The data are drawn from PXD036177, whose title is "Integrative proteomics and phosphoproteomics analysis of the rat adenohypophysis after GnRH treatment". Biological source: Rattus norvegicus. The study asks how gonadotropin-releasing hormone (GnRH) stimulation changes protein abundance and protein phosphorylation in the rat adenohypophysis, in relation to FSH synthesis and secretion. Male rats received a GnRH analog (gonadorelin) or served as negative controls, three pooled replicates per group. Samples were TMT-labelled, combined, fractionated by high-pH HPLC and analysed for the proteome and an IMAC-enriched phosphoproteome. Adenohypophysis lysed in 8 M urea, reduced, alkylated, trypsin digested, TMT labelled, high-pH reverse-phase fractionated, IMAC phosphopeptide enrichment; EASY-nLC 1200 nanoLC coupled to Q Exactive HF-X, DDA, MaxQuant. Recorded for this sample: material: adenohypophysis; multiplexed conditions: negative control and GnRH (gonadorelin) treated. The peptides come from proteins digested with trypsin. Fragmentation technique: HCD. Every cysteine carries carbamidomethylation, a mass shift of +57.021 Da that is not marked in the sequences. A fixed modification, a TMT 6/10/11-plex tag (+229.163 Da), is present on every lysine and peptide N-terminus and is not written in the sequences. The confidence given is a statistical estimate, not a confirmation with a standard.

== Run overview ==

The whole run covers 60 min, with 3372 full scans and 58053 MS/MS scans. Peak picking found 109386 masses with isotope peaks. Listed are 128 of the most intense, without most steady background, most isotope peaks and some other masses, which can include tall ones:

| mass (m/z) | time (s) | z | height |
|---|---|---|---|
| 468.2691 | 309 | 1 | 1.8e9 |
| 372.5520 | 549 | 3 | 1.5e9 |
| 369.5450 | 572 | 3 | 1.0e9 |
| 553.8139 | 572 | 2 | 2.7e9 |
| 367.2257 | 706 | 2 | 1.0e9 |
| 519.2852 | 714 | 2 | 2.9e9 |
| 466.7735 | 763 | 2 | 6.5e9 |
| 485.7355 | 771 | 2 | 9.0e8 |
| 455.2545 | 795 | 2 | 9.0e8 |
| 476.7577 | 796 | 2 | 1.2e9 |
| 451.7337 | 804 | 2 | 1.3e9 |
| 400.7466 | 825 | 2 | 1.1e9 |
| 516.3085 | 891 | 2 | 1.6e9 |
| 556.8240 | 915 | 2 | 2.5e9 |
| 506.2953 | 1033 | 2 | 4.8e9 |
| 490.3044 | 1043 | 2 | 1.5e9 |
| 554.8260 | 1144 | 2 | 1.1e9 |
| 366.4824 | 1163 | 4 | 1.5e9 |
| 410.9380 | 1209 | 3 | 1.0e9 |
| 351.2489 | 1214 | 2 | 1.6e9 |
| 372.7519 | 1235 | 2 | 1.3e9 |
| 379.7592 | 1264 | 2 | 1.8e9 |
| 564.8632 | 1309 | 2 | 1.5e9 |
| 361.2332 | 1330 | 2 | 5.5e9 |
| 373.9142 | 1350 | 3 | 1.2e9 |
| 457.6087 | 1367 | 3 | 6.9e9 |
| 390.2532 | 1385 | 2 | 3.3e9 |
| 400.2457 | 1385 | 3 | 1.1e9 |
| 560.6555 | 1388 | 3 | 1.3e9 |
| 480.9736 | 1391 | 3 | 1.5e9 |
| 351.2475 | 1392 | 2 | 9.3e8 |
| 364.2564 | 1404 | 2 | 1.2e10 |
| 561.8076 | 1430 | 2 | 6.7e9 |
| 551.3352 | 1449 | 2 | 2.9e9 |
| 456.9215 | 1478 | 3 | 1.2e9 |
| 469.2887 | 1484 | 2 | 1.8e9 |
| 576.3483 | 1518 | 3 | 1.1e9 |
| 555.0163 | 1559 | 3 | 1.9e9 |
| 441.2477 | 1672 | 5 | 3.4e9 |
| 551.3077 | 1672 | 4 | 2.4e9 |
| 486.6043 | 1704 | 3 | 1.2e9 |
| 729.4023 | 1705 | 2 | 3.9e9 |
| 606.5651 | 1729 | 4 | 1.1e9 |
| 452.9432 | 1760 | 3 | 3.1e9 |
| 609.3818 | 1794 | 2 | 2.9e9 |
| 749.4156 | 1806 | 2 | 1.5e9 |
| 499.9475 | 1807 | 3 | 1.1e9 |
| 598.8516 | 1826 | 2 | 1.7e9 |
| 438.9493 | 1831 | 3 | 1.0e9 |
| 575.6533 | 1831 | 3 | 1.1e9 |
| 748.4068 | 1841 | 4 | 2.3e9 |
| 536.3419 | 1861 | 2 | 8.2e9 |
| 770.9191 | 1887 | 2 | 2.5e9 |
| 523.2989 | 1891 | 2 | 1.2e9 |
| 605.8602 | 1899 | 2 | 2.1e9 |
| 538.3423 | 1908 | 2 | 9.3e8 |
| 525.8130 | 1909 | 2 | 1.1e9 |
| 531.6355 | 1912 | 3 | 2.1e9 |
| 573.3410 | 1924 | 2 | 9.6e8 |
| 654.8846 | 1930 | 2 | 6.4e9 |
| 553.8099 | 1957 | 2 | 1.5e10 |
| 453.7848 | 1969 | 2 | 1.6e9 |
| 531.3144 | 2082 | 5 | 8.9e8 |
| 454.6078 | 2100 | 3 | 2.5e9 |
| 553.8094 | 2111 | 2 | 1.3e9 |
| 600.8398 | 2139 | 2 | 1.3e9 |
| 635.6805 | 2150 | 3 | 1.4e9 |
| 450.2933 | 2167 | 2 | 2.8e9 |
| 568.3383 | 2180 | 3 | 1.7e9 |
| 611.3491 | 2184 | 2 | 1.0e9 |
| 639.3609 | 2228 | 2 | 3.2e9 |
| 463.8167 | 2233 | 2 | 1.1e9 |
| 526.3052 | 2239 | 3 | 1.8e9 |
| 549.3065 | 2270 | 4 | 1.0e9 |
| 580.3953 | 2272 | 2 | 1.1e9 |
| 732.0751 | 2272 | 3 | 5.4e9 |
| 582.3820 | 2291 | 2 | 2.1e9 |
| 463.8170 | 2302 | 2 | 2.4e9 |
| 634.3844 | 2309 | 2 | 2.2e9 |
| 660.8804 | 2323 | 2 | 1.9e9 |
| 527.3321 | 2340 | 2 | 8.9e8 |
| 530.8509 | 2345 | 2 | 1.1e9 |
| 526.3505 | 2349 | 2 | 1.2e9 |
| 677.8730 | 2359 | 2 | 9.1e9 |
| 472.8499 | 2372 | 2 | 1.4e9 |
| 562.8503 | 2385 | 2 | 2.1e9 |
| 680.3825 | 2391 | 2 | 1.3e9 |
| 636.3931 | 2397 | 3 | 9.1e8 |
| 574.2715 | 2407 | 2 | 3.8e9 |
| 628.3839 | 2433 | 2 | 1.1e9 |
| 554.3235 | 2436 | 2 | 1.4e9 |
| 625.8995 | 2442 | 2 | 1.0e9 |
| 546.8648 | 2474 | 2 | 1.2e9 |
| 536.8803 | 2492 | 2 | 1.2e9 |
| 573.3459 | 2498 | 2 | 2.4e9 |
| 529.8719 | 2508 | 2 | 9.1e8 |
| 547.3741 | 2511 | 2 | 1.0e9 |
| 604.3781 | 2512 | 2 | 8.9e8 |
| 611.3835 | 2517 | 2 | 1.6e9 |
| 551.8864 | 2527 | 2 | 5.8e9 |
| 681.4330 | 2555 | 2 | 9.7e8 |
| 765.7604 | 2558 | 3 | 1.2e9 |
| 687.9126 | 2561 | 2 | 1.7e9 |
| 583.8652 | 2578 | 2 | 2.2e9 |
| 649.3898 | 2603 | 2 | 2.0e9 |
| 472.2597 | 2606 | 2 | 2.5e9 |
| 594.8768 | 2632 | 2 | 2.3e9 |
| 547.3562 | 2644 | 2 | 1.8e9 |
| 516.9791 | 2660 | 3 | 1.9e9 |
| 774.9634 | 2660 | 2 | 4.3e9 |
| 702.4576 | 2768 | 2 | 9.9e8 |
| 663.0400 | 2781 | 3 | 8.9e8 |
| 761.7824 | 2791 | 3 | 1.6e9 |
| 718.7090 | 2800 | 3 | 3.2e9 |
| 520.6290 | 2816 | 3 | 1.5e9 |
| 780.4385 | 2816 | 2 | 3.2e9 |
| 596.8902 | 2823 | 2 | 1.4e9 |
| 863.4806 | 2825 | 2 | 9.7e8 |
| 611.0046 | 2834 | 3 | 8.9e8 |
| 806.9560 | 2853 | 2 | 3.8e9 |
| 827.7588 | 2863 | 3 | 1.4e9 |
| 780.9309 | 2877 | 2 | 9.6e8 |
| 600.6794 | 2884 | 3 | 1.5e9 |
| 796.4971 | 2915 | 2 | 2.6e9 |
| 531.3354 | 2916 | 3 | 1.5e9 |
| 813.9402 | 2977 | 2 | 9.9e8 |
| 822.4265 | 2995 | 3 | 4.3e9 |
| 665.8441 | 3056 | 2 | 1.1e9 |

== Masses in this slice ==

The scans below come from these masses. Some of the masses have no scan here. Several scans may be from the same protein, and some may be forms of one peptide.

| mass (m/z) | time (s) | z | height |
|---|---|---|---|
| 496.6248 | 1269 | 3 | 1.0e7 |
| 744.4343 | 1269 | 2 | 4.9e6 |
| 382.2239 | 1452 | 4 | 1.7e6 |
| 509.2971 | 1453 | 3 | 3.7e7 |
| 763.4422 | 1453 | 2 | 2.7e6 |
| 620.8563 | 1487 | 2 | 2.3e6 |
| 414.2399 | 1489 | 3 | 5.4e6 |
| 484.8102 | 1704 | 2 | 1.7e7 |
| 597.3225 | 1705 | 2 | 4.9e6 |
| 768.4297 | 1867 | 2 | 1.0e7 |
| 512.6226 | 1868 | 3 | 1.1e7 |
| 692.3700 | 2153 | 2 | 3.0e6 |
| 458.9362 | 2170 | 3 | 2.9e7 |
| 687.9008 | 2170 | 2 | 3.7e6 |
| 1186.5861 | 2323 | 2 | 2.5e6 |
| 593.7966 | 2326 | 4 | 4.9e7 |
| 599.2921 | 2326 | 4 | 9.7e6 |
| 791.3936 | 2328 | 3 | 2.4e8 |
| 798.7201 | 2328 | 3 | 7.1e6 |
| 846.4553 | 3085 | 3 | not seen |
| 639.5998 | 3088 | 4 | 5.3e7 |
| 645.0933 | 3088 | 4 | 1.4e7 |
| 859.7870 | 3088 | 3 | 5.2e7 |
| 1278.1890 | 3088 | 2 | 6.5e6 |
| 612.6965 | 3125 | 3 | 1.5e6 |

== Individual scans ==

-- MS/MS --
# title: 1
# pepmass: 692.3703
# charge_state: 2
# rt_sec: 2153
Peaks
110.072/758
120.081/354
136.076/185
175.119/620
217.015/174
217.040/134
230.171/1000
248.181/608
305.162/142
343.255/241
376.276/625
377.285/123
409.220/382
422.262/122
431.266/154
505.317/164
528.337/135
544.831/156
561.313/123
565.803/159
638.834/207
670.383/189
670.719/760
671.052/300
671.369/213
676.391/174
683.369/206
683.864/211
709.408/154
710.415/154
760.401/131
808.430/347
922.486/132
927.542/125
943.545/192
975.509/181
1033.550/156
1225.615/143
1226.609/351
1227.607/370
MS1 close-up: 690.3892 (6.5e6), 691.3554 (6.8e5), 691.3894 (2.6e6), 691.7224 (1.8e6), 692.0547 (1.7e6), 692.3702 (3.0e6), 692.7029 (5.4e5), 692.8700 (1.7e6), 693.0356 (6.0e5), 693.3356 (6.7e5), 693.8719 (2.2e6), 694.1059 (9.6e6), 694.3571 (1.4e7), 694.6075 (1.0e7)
What each peak is: y1 +R = 175.119, y2-NH3 = 305.162, p-H2O²⁺ = 683.369, p-NH3²⁺ = 683.864, F immonium = 120.081, tag ion = 230.171
Candidate: SESVETSLFR - weak, 60%
Protein: Signal-induced proliferation-associated 1-like protein 2 (Sipa1l2, Q5JCS6), if the peptide is right

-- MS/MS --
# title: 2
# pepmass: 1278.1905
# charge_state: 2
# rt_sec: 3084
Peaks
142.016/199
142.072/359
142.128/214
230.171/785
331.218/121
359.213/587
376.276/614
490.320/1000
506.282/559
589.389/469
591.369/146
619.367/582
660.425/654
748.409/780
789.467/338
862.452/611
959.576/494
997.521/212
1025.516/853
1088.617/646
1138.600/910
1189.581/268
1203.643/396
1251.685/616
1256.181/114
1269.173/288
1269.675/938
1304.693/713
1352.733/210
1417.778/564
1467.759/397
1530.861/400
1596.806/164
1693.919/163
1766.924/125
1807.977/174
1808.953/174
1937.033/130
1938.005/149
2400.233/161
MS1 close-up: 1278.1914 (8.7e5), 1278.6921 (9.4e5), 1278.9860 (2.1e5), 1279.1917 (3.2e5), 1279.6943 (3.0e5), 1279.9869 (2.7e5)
What each peak is: y1 +K = 376.276, y2 +N = 490.320, y3 +V = 589.389, y4 +A = 660.425, y5 +E = 789.467, y7 +GL = 959.576, y8 +E = 1088.617, y9 +D = 1203.643, y10 +T = 1304.693, y11 +L = 1417.778, y12 +L = 1530.861, y13 +Y = 1693.919, y14 +N = 1807.977, b1 +E = 359.213, b2 +F = 506.282, b3 +L = 619.367, b4 +E = 748.409, b5 +N = 862.452, b6 +Y = 1025.516, b7 +L = 1138.600, b8 +L = 1251.685, b9 +T = 1352.733, b10 +D = 1467.759, b11 +E = 1596.806, b13 +GL = 1766.924, a1 = 331.218, a3 = 591.369, a6 = 997.521, p-H2O²⁺ = 1269.173, p-NH3²⁺ = 1269.675, tag ion = 230.171
Candidate: EFLENYLLTDEGLEAVNK - very strong, 99%
Protein: Maltose/maltodextrin-binding periplasmic protein (malE, P0AEX9, Escherichia coli)

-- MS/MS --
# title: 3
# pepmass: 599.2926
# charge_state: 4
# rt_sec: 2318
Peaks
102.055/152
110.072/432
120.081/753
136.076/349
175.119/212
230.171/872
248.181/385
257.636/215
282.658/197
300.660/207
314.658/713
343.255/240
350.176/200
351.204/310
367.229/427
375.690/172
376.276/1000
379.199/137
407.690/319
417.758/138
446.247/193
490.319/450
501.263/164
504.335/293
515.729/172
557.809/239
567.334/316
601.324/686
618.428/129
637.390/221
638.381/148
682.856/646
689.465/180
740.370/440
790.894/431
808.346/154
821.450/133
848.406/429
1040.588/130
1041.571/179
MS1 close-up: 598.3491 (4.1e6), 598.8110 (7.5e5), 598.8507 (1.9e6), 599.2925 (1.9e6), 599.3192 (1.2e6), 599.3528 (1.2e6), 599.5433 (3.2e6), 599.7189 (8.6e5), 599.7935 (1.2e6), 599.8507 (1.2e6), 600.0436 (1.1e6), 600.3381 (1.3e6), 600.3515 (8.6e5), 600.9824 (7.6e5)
What each peak is: y1 +K = 376.276, y2 +N = 490.319, y3 +F = 637.390, y7²⁺ = 501.263, y8²⁺ +I = 557.809, y9²⁺ +S = 601.324, y10²⁺ +Y = 682.856, y11²⁺ +D = 740.370, y12²⁺ +T = 790.894, y13²⁺ +D = 848.406, b1 +H = 367.229, b2²⁺ +M(ox) = 257.636, b3²⁺ +N = 314.658, b4²⁺ +A = 350.176, b5²⁺ +D = 407.690, b7²⁺ +TD = 515.729, b12²⁺ = 808.346, H immonium = 110.072, F immonium = 120.081, Y immonium = 136.076, tag ion = 230.171
Candidate: HM(ox)NADTDYSIAEAAFNK with a sodium ion in place of a proton (+21.982 Da) (unlocalised) - strong, 90%
Protein: Maltose/maltodextrin-binding periplasmic protein (malE, P0AEX9, Escherichia coli)

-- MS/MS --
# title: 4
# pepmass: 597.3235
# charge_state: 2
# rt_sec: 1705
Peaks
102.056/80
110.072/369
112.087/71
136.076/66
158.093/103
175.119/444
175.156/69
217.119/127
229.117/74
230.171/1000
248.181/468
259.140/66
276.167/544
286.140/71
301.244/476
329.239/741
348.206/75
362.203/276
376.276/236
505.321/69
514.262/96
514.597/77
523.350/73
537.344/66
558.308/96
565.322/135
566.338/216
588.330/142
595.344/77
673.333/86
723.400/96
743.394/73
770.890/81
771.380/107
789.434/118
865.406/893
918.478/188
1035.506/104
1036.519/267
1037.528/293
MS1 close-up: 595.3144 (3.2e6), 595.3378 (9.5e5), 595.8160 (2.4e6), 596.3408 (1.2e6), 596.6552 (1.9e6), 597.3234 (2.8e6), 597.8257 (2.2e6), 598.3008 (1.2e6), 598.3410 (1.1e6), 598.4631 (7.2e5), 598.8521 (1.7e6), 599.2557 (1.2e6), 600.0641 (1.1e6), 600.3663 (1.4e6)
What each peak is: y1 +R = 175.119, y2 +T = 276.167, y7 = 865.406, b1 +V = 329.239, b5 = 789.434, b6 +E = 918.478, y1-NH3 = 158.093, y2-NH3 = 259.140, a1 = 301.244, E immonium = 102.056, R-NH3 immonium = 112.087, tag ion = 230.171
Candidate: VPFSEETR - very strong, 99%
Protein: Phosphatidylinositol 4-kinase type 2-beta (Pi4k2b, Q5XIL2)

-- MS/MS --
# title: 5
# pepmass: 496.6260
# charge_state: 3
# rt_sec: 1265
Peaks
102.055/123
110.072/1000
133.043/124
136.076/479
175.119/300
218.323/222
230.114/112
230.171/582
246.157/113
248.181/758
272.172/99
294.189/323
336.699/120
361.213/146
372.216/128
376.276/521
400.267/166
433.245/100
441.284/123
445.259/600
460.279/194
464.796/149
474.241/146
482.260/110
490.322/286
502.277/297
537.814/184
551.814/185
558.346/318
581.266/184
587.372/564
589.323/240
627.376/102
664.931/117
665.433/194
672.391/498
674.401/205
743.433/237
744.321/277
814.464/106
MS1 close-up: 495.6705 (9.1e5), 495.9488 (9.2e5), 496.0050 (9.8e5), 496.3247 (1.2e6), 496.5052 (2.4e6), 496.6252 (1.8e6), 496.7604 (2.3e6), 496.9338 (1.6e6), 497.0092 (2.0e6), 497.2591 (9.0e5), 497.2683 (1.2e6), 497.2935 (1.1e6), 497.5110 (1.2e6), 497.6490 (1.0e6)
What each peak is: y1 +K = 376.276, y2 +N = 490.322, y3 +P = 587.372, y3²⁺ = 294.189, y4 +S = 674.401, b3 +SAG = 445.259, b4 +I = 558.346, b5 +N = 672.391, b6 +A = 743.433, b7 +A = 814.464, int AAS = 230.114, tag ion = 230.171
Candidate: SAGINAASPNK - very strong, 99%
Protein: Maltose/maltodextrin-binding periplasmic protein (malE, P0AEX9, Escherichia coli)

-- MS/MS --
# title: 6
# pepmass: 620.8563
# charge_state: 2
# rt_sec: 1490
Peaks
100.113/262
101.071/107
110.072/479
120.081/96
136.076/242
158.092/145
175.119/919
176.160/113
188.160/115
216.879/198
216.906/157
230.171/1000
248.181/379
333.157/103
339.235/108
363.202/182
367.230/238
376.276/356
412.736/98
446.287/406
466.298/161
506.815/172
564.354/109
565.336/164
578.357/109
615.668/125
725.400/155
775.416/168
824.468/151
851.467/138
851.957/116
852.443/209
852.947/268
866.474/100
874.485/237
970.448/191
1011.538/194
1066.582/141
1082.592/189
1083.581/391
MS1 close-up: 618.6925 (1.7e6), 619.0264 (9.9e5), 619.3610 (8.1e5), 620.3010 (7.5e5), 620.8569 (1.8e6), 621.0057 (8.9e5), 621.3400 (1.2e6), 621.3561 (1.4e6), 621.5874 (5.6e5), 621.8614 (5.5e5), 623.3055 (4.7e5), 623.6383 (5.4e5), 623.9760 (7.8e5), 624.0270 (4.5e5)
What each peak is: y1 +R = 175.119, y6 = 775.416, y7 +V = 874.485, b1 +H = 367.230, b2 +V = 466.298, b4 +MQ = 725.400, b4²⁺ = 363.202, b5 +V = 824.468, b5²⁺ = 412.736, y1-NH3 = 158.092, a1 = 339.235, Q immonium = 101.071, H immonium = 110.072, tag ion = 230.171
Candidate: HVMQVLER - very strong, 99%
Protein: Required for meiotic nuclear division 1 homolog (Rmnd1, E9PU34)

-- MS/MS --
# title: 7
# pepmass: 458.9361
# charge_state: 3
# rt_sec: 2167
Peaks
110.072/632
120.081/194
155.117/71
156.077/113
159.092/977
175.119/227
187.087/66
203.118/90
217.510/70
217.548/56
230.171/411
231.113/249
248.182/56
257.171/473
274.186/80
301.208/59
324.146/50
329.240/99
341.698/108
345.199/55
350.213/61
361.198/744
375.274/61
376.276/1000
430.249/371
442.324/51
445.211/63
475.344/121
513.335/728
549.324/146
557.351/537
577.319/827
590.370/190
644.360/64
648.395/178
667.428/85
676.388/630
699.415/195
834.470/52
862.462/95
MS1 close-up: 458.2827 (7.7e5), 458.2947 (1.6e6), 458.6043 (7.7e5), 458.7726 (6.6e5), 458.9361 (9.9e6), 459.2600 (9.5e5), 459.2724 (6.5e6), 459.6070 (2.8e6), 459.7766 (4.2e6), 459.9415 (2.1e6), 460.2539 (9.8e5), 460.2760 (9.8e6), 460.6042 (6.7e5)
What each peak is: y1 +K = 376.276, y2 +H = 513.335, y2²⁺ = 257.171, y3 +W = 699.415, y3²⁺ = 350.213, b1 +A = 301.208, b2 +E = 430.249, b3 +F = 577.319, b4 +V = 676.388, b5 +W = 862.462, y3-NH3²⁺ = 341.698, a3 = 549.324, a4 = 648.395, a5 = 834.470, int WH = 324.146, H immonium = 110.072, F immonium = 120.081, W immonium = 159.092, tag ion = 230.171
Candidate: AEFVWHK - very strong, 99%
Protein: Sorting nexin-4 (Snx4, A0A8I6AAD8)

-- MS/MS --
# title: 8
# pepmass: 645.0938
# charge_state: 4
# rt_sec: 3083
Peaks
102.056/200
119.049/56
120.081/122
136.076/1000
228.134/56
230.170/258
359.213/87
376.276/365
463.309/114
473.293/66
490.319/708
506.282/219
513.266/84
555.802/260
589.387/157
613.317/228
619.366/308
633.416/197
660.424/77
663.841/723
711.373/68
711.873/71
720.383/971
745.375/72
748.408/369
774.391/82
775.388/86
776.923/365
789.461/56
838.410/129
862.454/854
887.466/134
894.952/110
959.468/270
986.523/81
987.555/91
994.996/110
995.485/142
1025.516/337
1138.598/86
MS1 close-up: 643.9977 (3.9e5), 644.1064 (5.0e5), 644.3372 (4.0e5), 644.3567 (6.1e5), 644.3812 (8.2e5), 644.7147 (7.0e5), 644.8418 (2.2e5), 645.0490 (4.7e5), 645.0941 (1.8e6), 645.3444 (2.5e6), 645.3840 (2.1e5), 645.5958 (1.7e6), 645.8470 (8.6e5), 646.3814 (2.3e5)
Relative to scan 2, this peptide measures about 21.98 Da heavier. Recurring here: scan 2's b5, b6, b7, y1, y2, y3, y4 and y5.
What each peak is: y1 +K = 376.276, y2 +N = 490.319, y3 +V = 589.387, y4 +A = 660.424, y5 +E = 789.461, y9²⁺ = 613.317, y10²⁺ +T = 663.841, y11²⁺ +L = 720.383, y12²⁺ +L = 776.923, b1 +E = 359.213, b2 +F = 506.282, b3 +L = 619.366, b4 +E = 748.408, b5 +N = 862.454, b6 +Y = 1025.516, b7 +L = 1138.598, y2-NH3 = 473.293, y11-H2O²⁺ = 711.373, y11-NH3²⁺ = 711.873, E immonium = 102.056, F immonium = 120.081, Y immonium = 136.076, tag ion = 230.170
Candidate: EFLENYLLTDEGLEAVNK with a sodium ion in place of a proton (+21.982 Da); the site is not settled - strong, 90%
Protein: Maltose/maltodextrin-binding periplasmic protein (malE, P0AEX9, Escherichia coli)

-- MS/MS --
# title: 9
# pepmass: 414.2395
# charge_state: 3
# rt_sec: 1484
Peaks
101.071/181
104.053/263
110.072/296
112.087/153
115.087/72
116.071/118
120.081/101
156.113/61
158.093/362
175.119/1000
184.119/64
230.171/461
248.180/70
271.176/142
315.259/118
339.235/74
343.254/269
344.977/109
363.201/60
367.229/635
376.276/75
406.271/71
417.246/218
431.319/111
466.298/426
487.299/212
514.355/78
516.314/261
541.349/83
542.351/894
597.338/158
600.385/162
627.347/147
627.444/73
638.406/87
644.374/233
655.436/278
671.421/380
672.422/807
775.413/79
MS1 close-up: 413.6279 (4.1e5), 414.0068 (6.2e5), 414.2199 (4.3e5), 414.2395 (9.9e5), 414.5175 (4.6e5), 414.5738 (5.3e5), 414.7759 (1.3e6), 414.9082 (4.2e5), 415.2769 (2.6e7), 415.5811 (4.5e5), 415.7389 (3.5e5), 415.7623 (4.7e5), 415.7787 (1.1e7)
The same neutral mass as scan 6, in a different charge state and at about the same time. Shared peaks include scan 6's b1, b2, b4²⁺, y1 and y6.
What each peak is: y1 +R = 175.119, y3 +LE = 417.246, y4 +V = 516.314, y5 +Q = 644.374, y6 +M = 775.413, b1 +H = 367.229, b1²⁺ = 184.119, b2 +V = 466.298, b3 +M = 597.338, b4²⁺ +Q = 363.201, y1-NH3 = 158.093, y5-NH3 = 627.347, a1 = 339.235, Q immonium = 101.071, M immonium = 104.053, H immonium = 110.072, R-NH3 immonium = 112.087, tag ion = 230.171
Candidate: HVMQVLER - very strong, 99%
Protein: Required for meiotic nuclear division 1 homolog (Rmnd1, E9PU34)

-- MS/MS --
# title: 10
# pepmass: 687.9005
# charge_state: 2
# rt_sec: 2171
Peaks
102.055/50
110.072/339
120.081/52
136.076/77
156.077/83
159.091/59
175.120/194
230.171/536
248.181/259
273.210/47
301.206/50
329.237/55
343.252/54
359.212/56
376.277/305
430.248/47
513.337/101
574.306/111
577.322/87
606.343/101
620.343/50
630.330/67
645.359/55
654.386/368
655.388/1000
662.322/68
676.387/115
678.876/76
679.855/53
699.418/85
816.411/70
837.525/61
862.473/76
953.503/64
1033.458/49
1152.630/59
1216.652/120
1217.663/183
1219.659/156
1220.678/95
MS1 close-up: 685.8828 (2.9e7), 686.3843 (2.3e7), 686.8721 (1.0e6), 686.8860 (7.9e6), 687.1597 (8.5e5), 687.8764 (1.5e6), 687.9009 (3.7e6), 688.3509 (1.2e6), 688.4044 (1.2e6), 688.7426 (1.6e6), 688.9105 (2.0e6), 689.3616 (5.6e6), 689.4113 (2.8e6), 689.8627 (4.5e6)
Same neutral mass as scan 7, at another charge and at about the same time. The peaks in common include scan 7's b1, b2, b3, b4, b5, y1, y2 and y3.
What each peak is: y1 +K = 376.277, y2 +H = 513.337, y3 +W = 699.418, b1 +A = 301.206, b2 +E = 430.248, b3 +F = 577.322, b4 +V = 676.387, b5 +W = 862.473, a1 = 273.210, E immonium = 102.055, H immonium = 110.072, F immonium = 120.081, W immonium = 159.091, tag ion = 230.171
Candidate: AEFVWHK - very strong, 99%
Protein: Sorting nexin-4 (Snx4, A0A8I6AAD8)

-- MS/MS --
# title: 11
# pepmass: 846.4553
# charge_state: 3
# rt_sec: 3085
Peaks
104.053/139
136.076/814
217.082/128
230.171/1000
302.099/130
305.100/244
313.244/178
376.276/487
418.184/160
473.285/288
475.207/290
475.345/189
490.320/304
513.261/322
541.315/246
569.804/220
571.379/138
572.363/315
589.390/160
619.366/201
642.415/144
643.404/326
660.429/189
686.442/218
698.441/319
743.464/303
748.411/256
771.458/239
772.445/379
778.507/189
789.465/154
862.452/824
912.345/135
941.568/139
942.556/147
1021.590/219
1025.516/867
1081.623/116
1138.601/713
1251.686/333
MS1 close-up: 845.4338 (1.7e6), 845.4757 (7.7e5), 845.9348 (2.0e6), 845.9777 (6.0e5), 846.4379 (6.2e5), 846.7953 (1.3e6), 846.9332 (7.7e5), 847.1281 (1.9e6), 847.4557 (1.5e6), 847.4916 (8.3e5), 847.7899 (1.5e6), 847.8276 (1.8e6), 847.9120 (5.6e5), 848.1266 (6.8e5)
What each peak is: y1 +K = 376.276, y2 +N = 490.320, y3 +V = 589.390, y4 +A = 660.429, y5 +E = 789.465, b3 +EFL = 619.366, b4 +E = 748.411, b5 +N = 862.452, b6 +Y = 1025.516, b7 +L = 1138.601, b8 +L = 1251.686, y3-H2O = 571.379, y3-NH3 = 572.363, y4-H2O = 642.415, y4-NH3 = 643.404, y5-H2O = 771.458, y5-NH3 = 772.445, y7-H2O = 941.568, y7-NH3 = 942.556, int DEG = 302.099, Y immonium = 136.076, tag ion = 230.171
Candidate: EFLENYLLT(-h2o)DEGLEAVNK - very weak, 25%; alternatively EFLENYLLTDEGLE(-h2o)AVNK - very weak, 25%; alternatively EFLENYLLTD(-h2o)EGLEAVNK - very weak, 20%; alternatively EFLENYLLTDE(-h2o)GLEAVNK - very weak, 10%
Protein: Maltose/maltodextrin-binding periplasmic protein (malE, P0AEX9, Escherichia coli)

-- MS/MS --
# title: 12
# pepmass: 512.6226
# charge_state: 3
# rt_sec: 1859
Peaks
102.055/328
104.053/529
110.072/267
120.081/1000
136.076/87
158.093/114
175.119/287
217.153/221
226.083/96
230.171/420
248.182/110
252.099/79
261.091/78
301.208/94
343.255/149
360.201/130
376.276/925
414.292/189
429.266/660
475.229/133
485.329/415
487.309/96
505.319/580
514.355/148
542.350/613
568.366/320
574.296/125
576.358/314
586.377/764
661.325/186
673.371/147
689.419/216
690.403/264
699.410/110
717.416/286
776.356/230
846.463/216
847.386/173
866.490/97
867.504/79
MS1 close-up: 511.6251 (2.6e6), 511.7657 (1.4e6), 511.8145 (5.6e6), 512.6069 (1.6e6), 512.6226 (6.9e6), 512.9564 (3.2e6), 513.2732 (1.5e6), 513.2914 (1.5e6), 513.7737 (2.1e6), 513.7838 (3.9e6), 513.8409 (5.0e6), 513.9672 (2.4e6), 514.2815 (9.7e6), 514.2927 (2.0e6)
What each peak is: y1 +K = 376.276, y2 +Q(deam) = 505.319, y3 +A = 576.358, y4 +N = 690.403, b1 +I = 343.255, b2 +A = 414.292, b3 +A = 485.329, b4 +T = 586.377, b5 +M = 717.416, b6 +E = 846.463, y2-H2O = 487.309, y4-NH3 = 673.371, b4-H2O = 568.366, b5-H2O = 699.410, a5 = 689.419, int ME = 261.091, E immonium = 102.055, M immonium = 104.053, tag ion = 230.171
Candidate: IAATMENAQ(deam)K - very strong, 99%
Protein: Maltose/maltodextrin-binding periplasmic protein (malE, P0AEX9, Escherichia coli)

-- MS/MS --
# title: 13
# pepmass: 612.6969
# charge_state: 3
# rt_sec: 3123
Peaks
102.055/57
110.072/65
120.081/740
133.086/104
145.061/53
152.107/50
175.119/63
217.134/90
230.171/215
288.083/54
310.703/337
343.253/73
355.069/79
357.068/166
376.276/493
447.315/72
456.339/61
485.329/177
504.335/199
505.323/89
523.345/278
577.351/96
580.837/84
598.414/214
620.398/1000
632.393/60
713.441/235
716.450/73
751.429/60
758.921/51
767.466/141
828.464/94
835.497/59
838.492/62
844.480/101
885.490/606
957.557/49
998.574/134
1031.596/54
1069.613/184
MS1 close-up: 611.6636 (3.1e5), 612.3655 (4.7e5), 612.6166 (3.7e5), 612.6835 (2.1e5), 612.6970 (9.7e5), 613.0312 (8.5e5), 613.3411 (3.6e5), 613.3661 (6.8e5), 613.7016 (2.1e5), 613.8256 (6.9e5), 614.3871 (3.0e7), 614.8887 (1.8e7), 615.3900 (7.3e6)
What each peak is: y1 +K = 376.276, y2 +F = 523.345, y3 +P = 620.398, y3²⁺ = 310.703, y4 +F = 767.466, b1 +I = 343.253, b3 +AA = 485.329, b4 +I = 598.414, b5 +D = 713.441, b6 +N(deam) = 828.464, b7 +G = 885.490, b8 +L = 998.574, b9 +A = 1069.613, int DN(deam)G = 288.083, F immonium = 120.081, tag ion = 230.171
Candidate: IAAIDN(deam)GLAFPFK - very strong, 99%
Protein: Phosphatidylinositol 4-kinase type 2-beta (Pi4k2b, Q5XIL2)

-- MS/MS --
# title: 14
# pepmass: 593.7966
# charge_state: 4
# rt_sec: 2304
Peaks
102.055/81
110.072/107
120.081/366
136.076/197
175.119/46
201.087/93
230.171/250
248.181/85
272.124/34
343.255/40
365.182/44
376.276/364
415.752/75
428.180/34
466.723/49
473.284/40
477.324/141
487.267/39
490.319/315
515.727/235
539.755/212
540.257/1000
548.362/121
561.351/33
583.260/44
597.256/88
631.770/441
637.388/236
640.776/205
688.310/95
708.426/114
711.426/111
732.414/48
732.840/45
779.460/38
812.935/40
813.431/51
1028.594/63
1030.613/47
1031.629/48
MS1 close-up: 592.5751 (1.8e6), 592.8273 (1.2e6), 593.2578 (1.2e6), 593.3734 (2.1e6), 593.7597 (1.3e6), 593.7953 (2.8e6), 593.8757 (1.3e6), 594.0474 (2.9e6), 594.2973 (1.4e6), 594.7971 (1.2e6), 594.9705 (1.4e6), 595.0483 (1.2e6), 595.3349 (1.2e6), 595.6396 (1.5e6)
Compared with scan 3, the neutral mass is about 21.98 Da lighter. Recurring here: that scan's b7²⁺, y1, y2 and y3.
What each peak is: y1 +K = 376.276, y2 +N = 490.319, y3 +F = 637.388, y4 +A = 708.426, y5 +A = 779.460, b7²⁺ = 515.727, b8²⁺ +Y = 597.256, b9²⁺ +S = 640.776, b11²⁺ +IA = 732.840, b9-H2O²⁺ = 631.770, b10-H2O²⁺ = 688.310, int AE = 201.087, int AEA = 272.124, E immonium = 102.055, H immonium = 110.072, F immonium = 120.081, Y immonium = 136.076, tag ion = 230.171
Candidate: HM(ox)NADTDYSIAEAAFNK - very strong, 99%
Protein: Maltose/maltodextrin-binding periplasmic protein (malE, P0AEX9, Escherichia coli)

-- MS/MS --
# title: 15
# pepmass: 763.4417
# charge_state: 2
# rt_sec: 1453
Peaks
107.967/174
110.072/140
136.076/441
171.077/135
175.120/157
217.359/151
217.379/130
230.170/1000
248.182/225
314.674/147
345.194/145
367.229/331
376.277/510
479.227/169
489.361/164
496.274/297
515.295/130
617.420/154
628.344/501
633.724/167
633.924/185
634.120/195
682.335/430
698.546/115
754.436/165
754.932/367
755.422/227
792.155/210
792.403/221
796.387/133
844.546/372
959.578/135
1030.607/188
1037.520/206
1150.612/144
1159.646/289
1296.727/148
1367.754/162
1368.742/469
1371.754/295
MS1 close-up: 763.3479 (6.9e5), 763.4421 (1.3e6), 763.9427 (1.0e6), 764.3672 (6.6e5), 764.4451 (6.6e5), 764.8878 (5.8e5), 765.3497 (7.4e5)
What each peak is: y1 +K = 376.277, y2 +L = 489.361, y3 +Q = 617.420, y5 +NL = 844.546, y6 +N(deam) = 959.578, y7 +A = 1030.607, y8 +E = 1159.646, b1 +H = 367.229, b2 +E = 496.274, b4 +AN(deam) = 682.335, b5 +N = 796.387, b7 +LQ = 1037.520, b8 +L = 1150.612, p-H2O²⁺ = 754.436, p-NH3²⁺ = 754.932, H immonium = 110.072, tag ion = 230.170
Candidate: HEAN(deam)NLQLK - very strong, 99%
Protein: Stress-induced-phosphoprotein 1 (Stip1, O35814)

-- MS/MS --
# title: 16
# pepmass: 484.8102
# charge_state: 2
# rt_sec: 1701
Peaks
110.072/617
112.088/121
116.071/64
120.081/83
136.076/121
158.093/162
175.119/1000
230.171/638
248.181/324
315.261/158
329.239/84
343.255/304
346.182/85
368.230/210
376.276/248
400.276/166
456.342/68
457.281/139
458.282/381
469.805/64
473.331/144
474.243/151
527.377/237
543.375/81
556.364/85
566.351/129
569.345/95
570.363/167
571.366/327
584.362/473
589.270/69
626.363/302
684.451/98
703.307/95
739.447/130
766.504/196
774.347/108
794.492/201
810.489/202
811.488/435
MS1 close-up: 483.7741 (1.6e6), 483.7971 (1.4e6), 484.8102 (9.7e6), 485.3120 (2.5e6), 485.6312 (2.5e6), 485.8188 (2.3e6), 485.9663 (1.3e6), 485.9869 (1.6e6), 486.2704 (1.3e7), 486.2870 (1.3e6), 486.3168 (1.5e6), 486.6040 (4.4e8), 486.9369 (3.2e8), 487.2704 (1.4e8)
What each peak is: y1 +R = 175.119, y5 = 569.345, y6 +G = 626.363, b1 +L = 343.255, b2 +G = 400.276, b4 +PS = 584.362, b6 +PL = 794.492, y1-NH3 = 158.093, y3-NH3 = 368.230, b4-H2O = 566.351, a1 = 315.261, a4 = 556.364, a6 = 766.504, R-NH3 immonium = 112.088, tag ion = 230.171
Candidate: LGPSPLR - weak, 60%
Protein: Kelch-like protein 22 (Klhl22, D3ZZC3), if the peptide is right

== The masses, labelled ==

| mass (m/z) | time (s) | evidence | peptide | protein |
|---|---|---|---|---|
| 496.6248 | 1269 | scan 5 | SAGINAASPNK | malE |
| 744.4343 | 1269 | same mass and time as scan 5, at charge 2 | SAGINAASPNK | malE |
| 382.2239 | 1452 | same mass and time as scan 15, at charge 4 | HEAN(deam)NLQLK | Stip1 |
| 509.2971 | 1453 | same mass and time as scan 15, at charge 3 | HEAN(deam)NLQLK | Stip1 |
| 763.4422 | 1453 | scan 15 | HEAN(deam)NLQLK | Stip1 |
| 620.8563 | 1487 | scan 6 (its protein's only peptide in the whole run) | HVMQVLER | Rmnd1 (rests on one peptide) |
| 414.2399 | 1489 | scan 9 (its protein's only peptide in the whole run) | HVMQVLER | Rmnd1 (rests on one peptide) |
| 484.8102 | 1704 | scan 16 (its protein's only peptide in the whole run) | LGPSPLR (uncertain) | Klhl22, if the peptide is right (rests on one peptide) |
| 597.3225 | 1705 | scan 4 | VPFSEETR | Pi4k2b |
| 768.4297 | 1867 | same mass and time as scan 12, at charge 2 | IAATMENAQ(deam)K | malE |
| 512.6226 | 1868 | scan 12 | IAATMENAQ(deam)K | malE |
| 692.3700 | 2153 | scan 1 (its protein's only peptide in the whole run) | SESVETSLFR (uncertain) | Sipa1l2, if the peptide is right (rests on one peptide) |
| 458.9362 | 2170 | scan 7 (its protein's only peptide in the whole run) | AEFVWHK | Snx4 (rests on one peptide) |
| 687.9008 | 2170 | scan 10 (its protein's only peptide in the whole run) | AEFVWHK | Snx4 (rests on one peptide) |
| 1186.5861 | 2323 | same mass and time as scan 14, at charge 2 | HM(ox)NADTDYSIAEAAFNK | malE |
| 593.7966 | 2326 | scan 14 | HM(ox)NADTDYSIAEAAFNK | malE |
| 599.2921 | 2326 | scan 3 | HM(ox)NADTDYSIAEAAFNK with a sodium ion in place of a proton (+21.982 Da) (unlocalised) | malE |
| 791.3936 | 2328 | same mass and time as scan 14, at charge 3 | HM(ox)NADTDYSIAEAAFNK | malE |
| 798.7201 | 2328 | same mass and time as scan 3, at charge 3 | HM(ox)NADTDYSIAEAAFNK + a sodium ion in place of a proton (+21.982 Da) (site open) | malE |
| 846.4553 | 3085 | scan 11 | EFLENYLLT(-h2o)DEGLEAVNK (site uncertain) | malE |
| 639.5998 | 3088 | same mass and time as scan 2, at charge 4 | EFLENYLLTDEGLEAVNK | malE |
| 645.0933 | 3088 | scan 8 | EFLENYLLTDEGLEAVNK, carrying a sodium ion in place of a proton (+21.982 Da) at an undetermined site | malE |
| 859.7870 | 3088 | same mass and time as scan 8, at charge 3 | EFLENYLLTDEGLEAVNK + a sodium ion in place of a proton (+21.982 Da) (site open) | malE |
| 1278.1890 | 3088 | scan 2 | EFLENYLLTDEGLEAVNK | malE |
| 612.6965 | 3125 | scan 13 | IAAIDN(deam)GLAFPFK | Pi4k2b |

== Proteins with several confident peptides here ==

- Scans 2, 3, 5, 8, 11, 12 and 14: 4 peptides of Maltose/maltodextrin-binding periplasmic protein (malE, P0AEX9, Escherichia coli). These scans cover residues 229-245, 289-299, 304-321 and 343-352 of its 396 residues.
- Scans 4 and 13: 2 peptides of Phosphatidylinositol 4-kinase type 2-beta (Pi4k2b, Q5XIL2). These scans cover residues 336-348 and 368-375 of its 477 residues.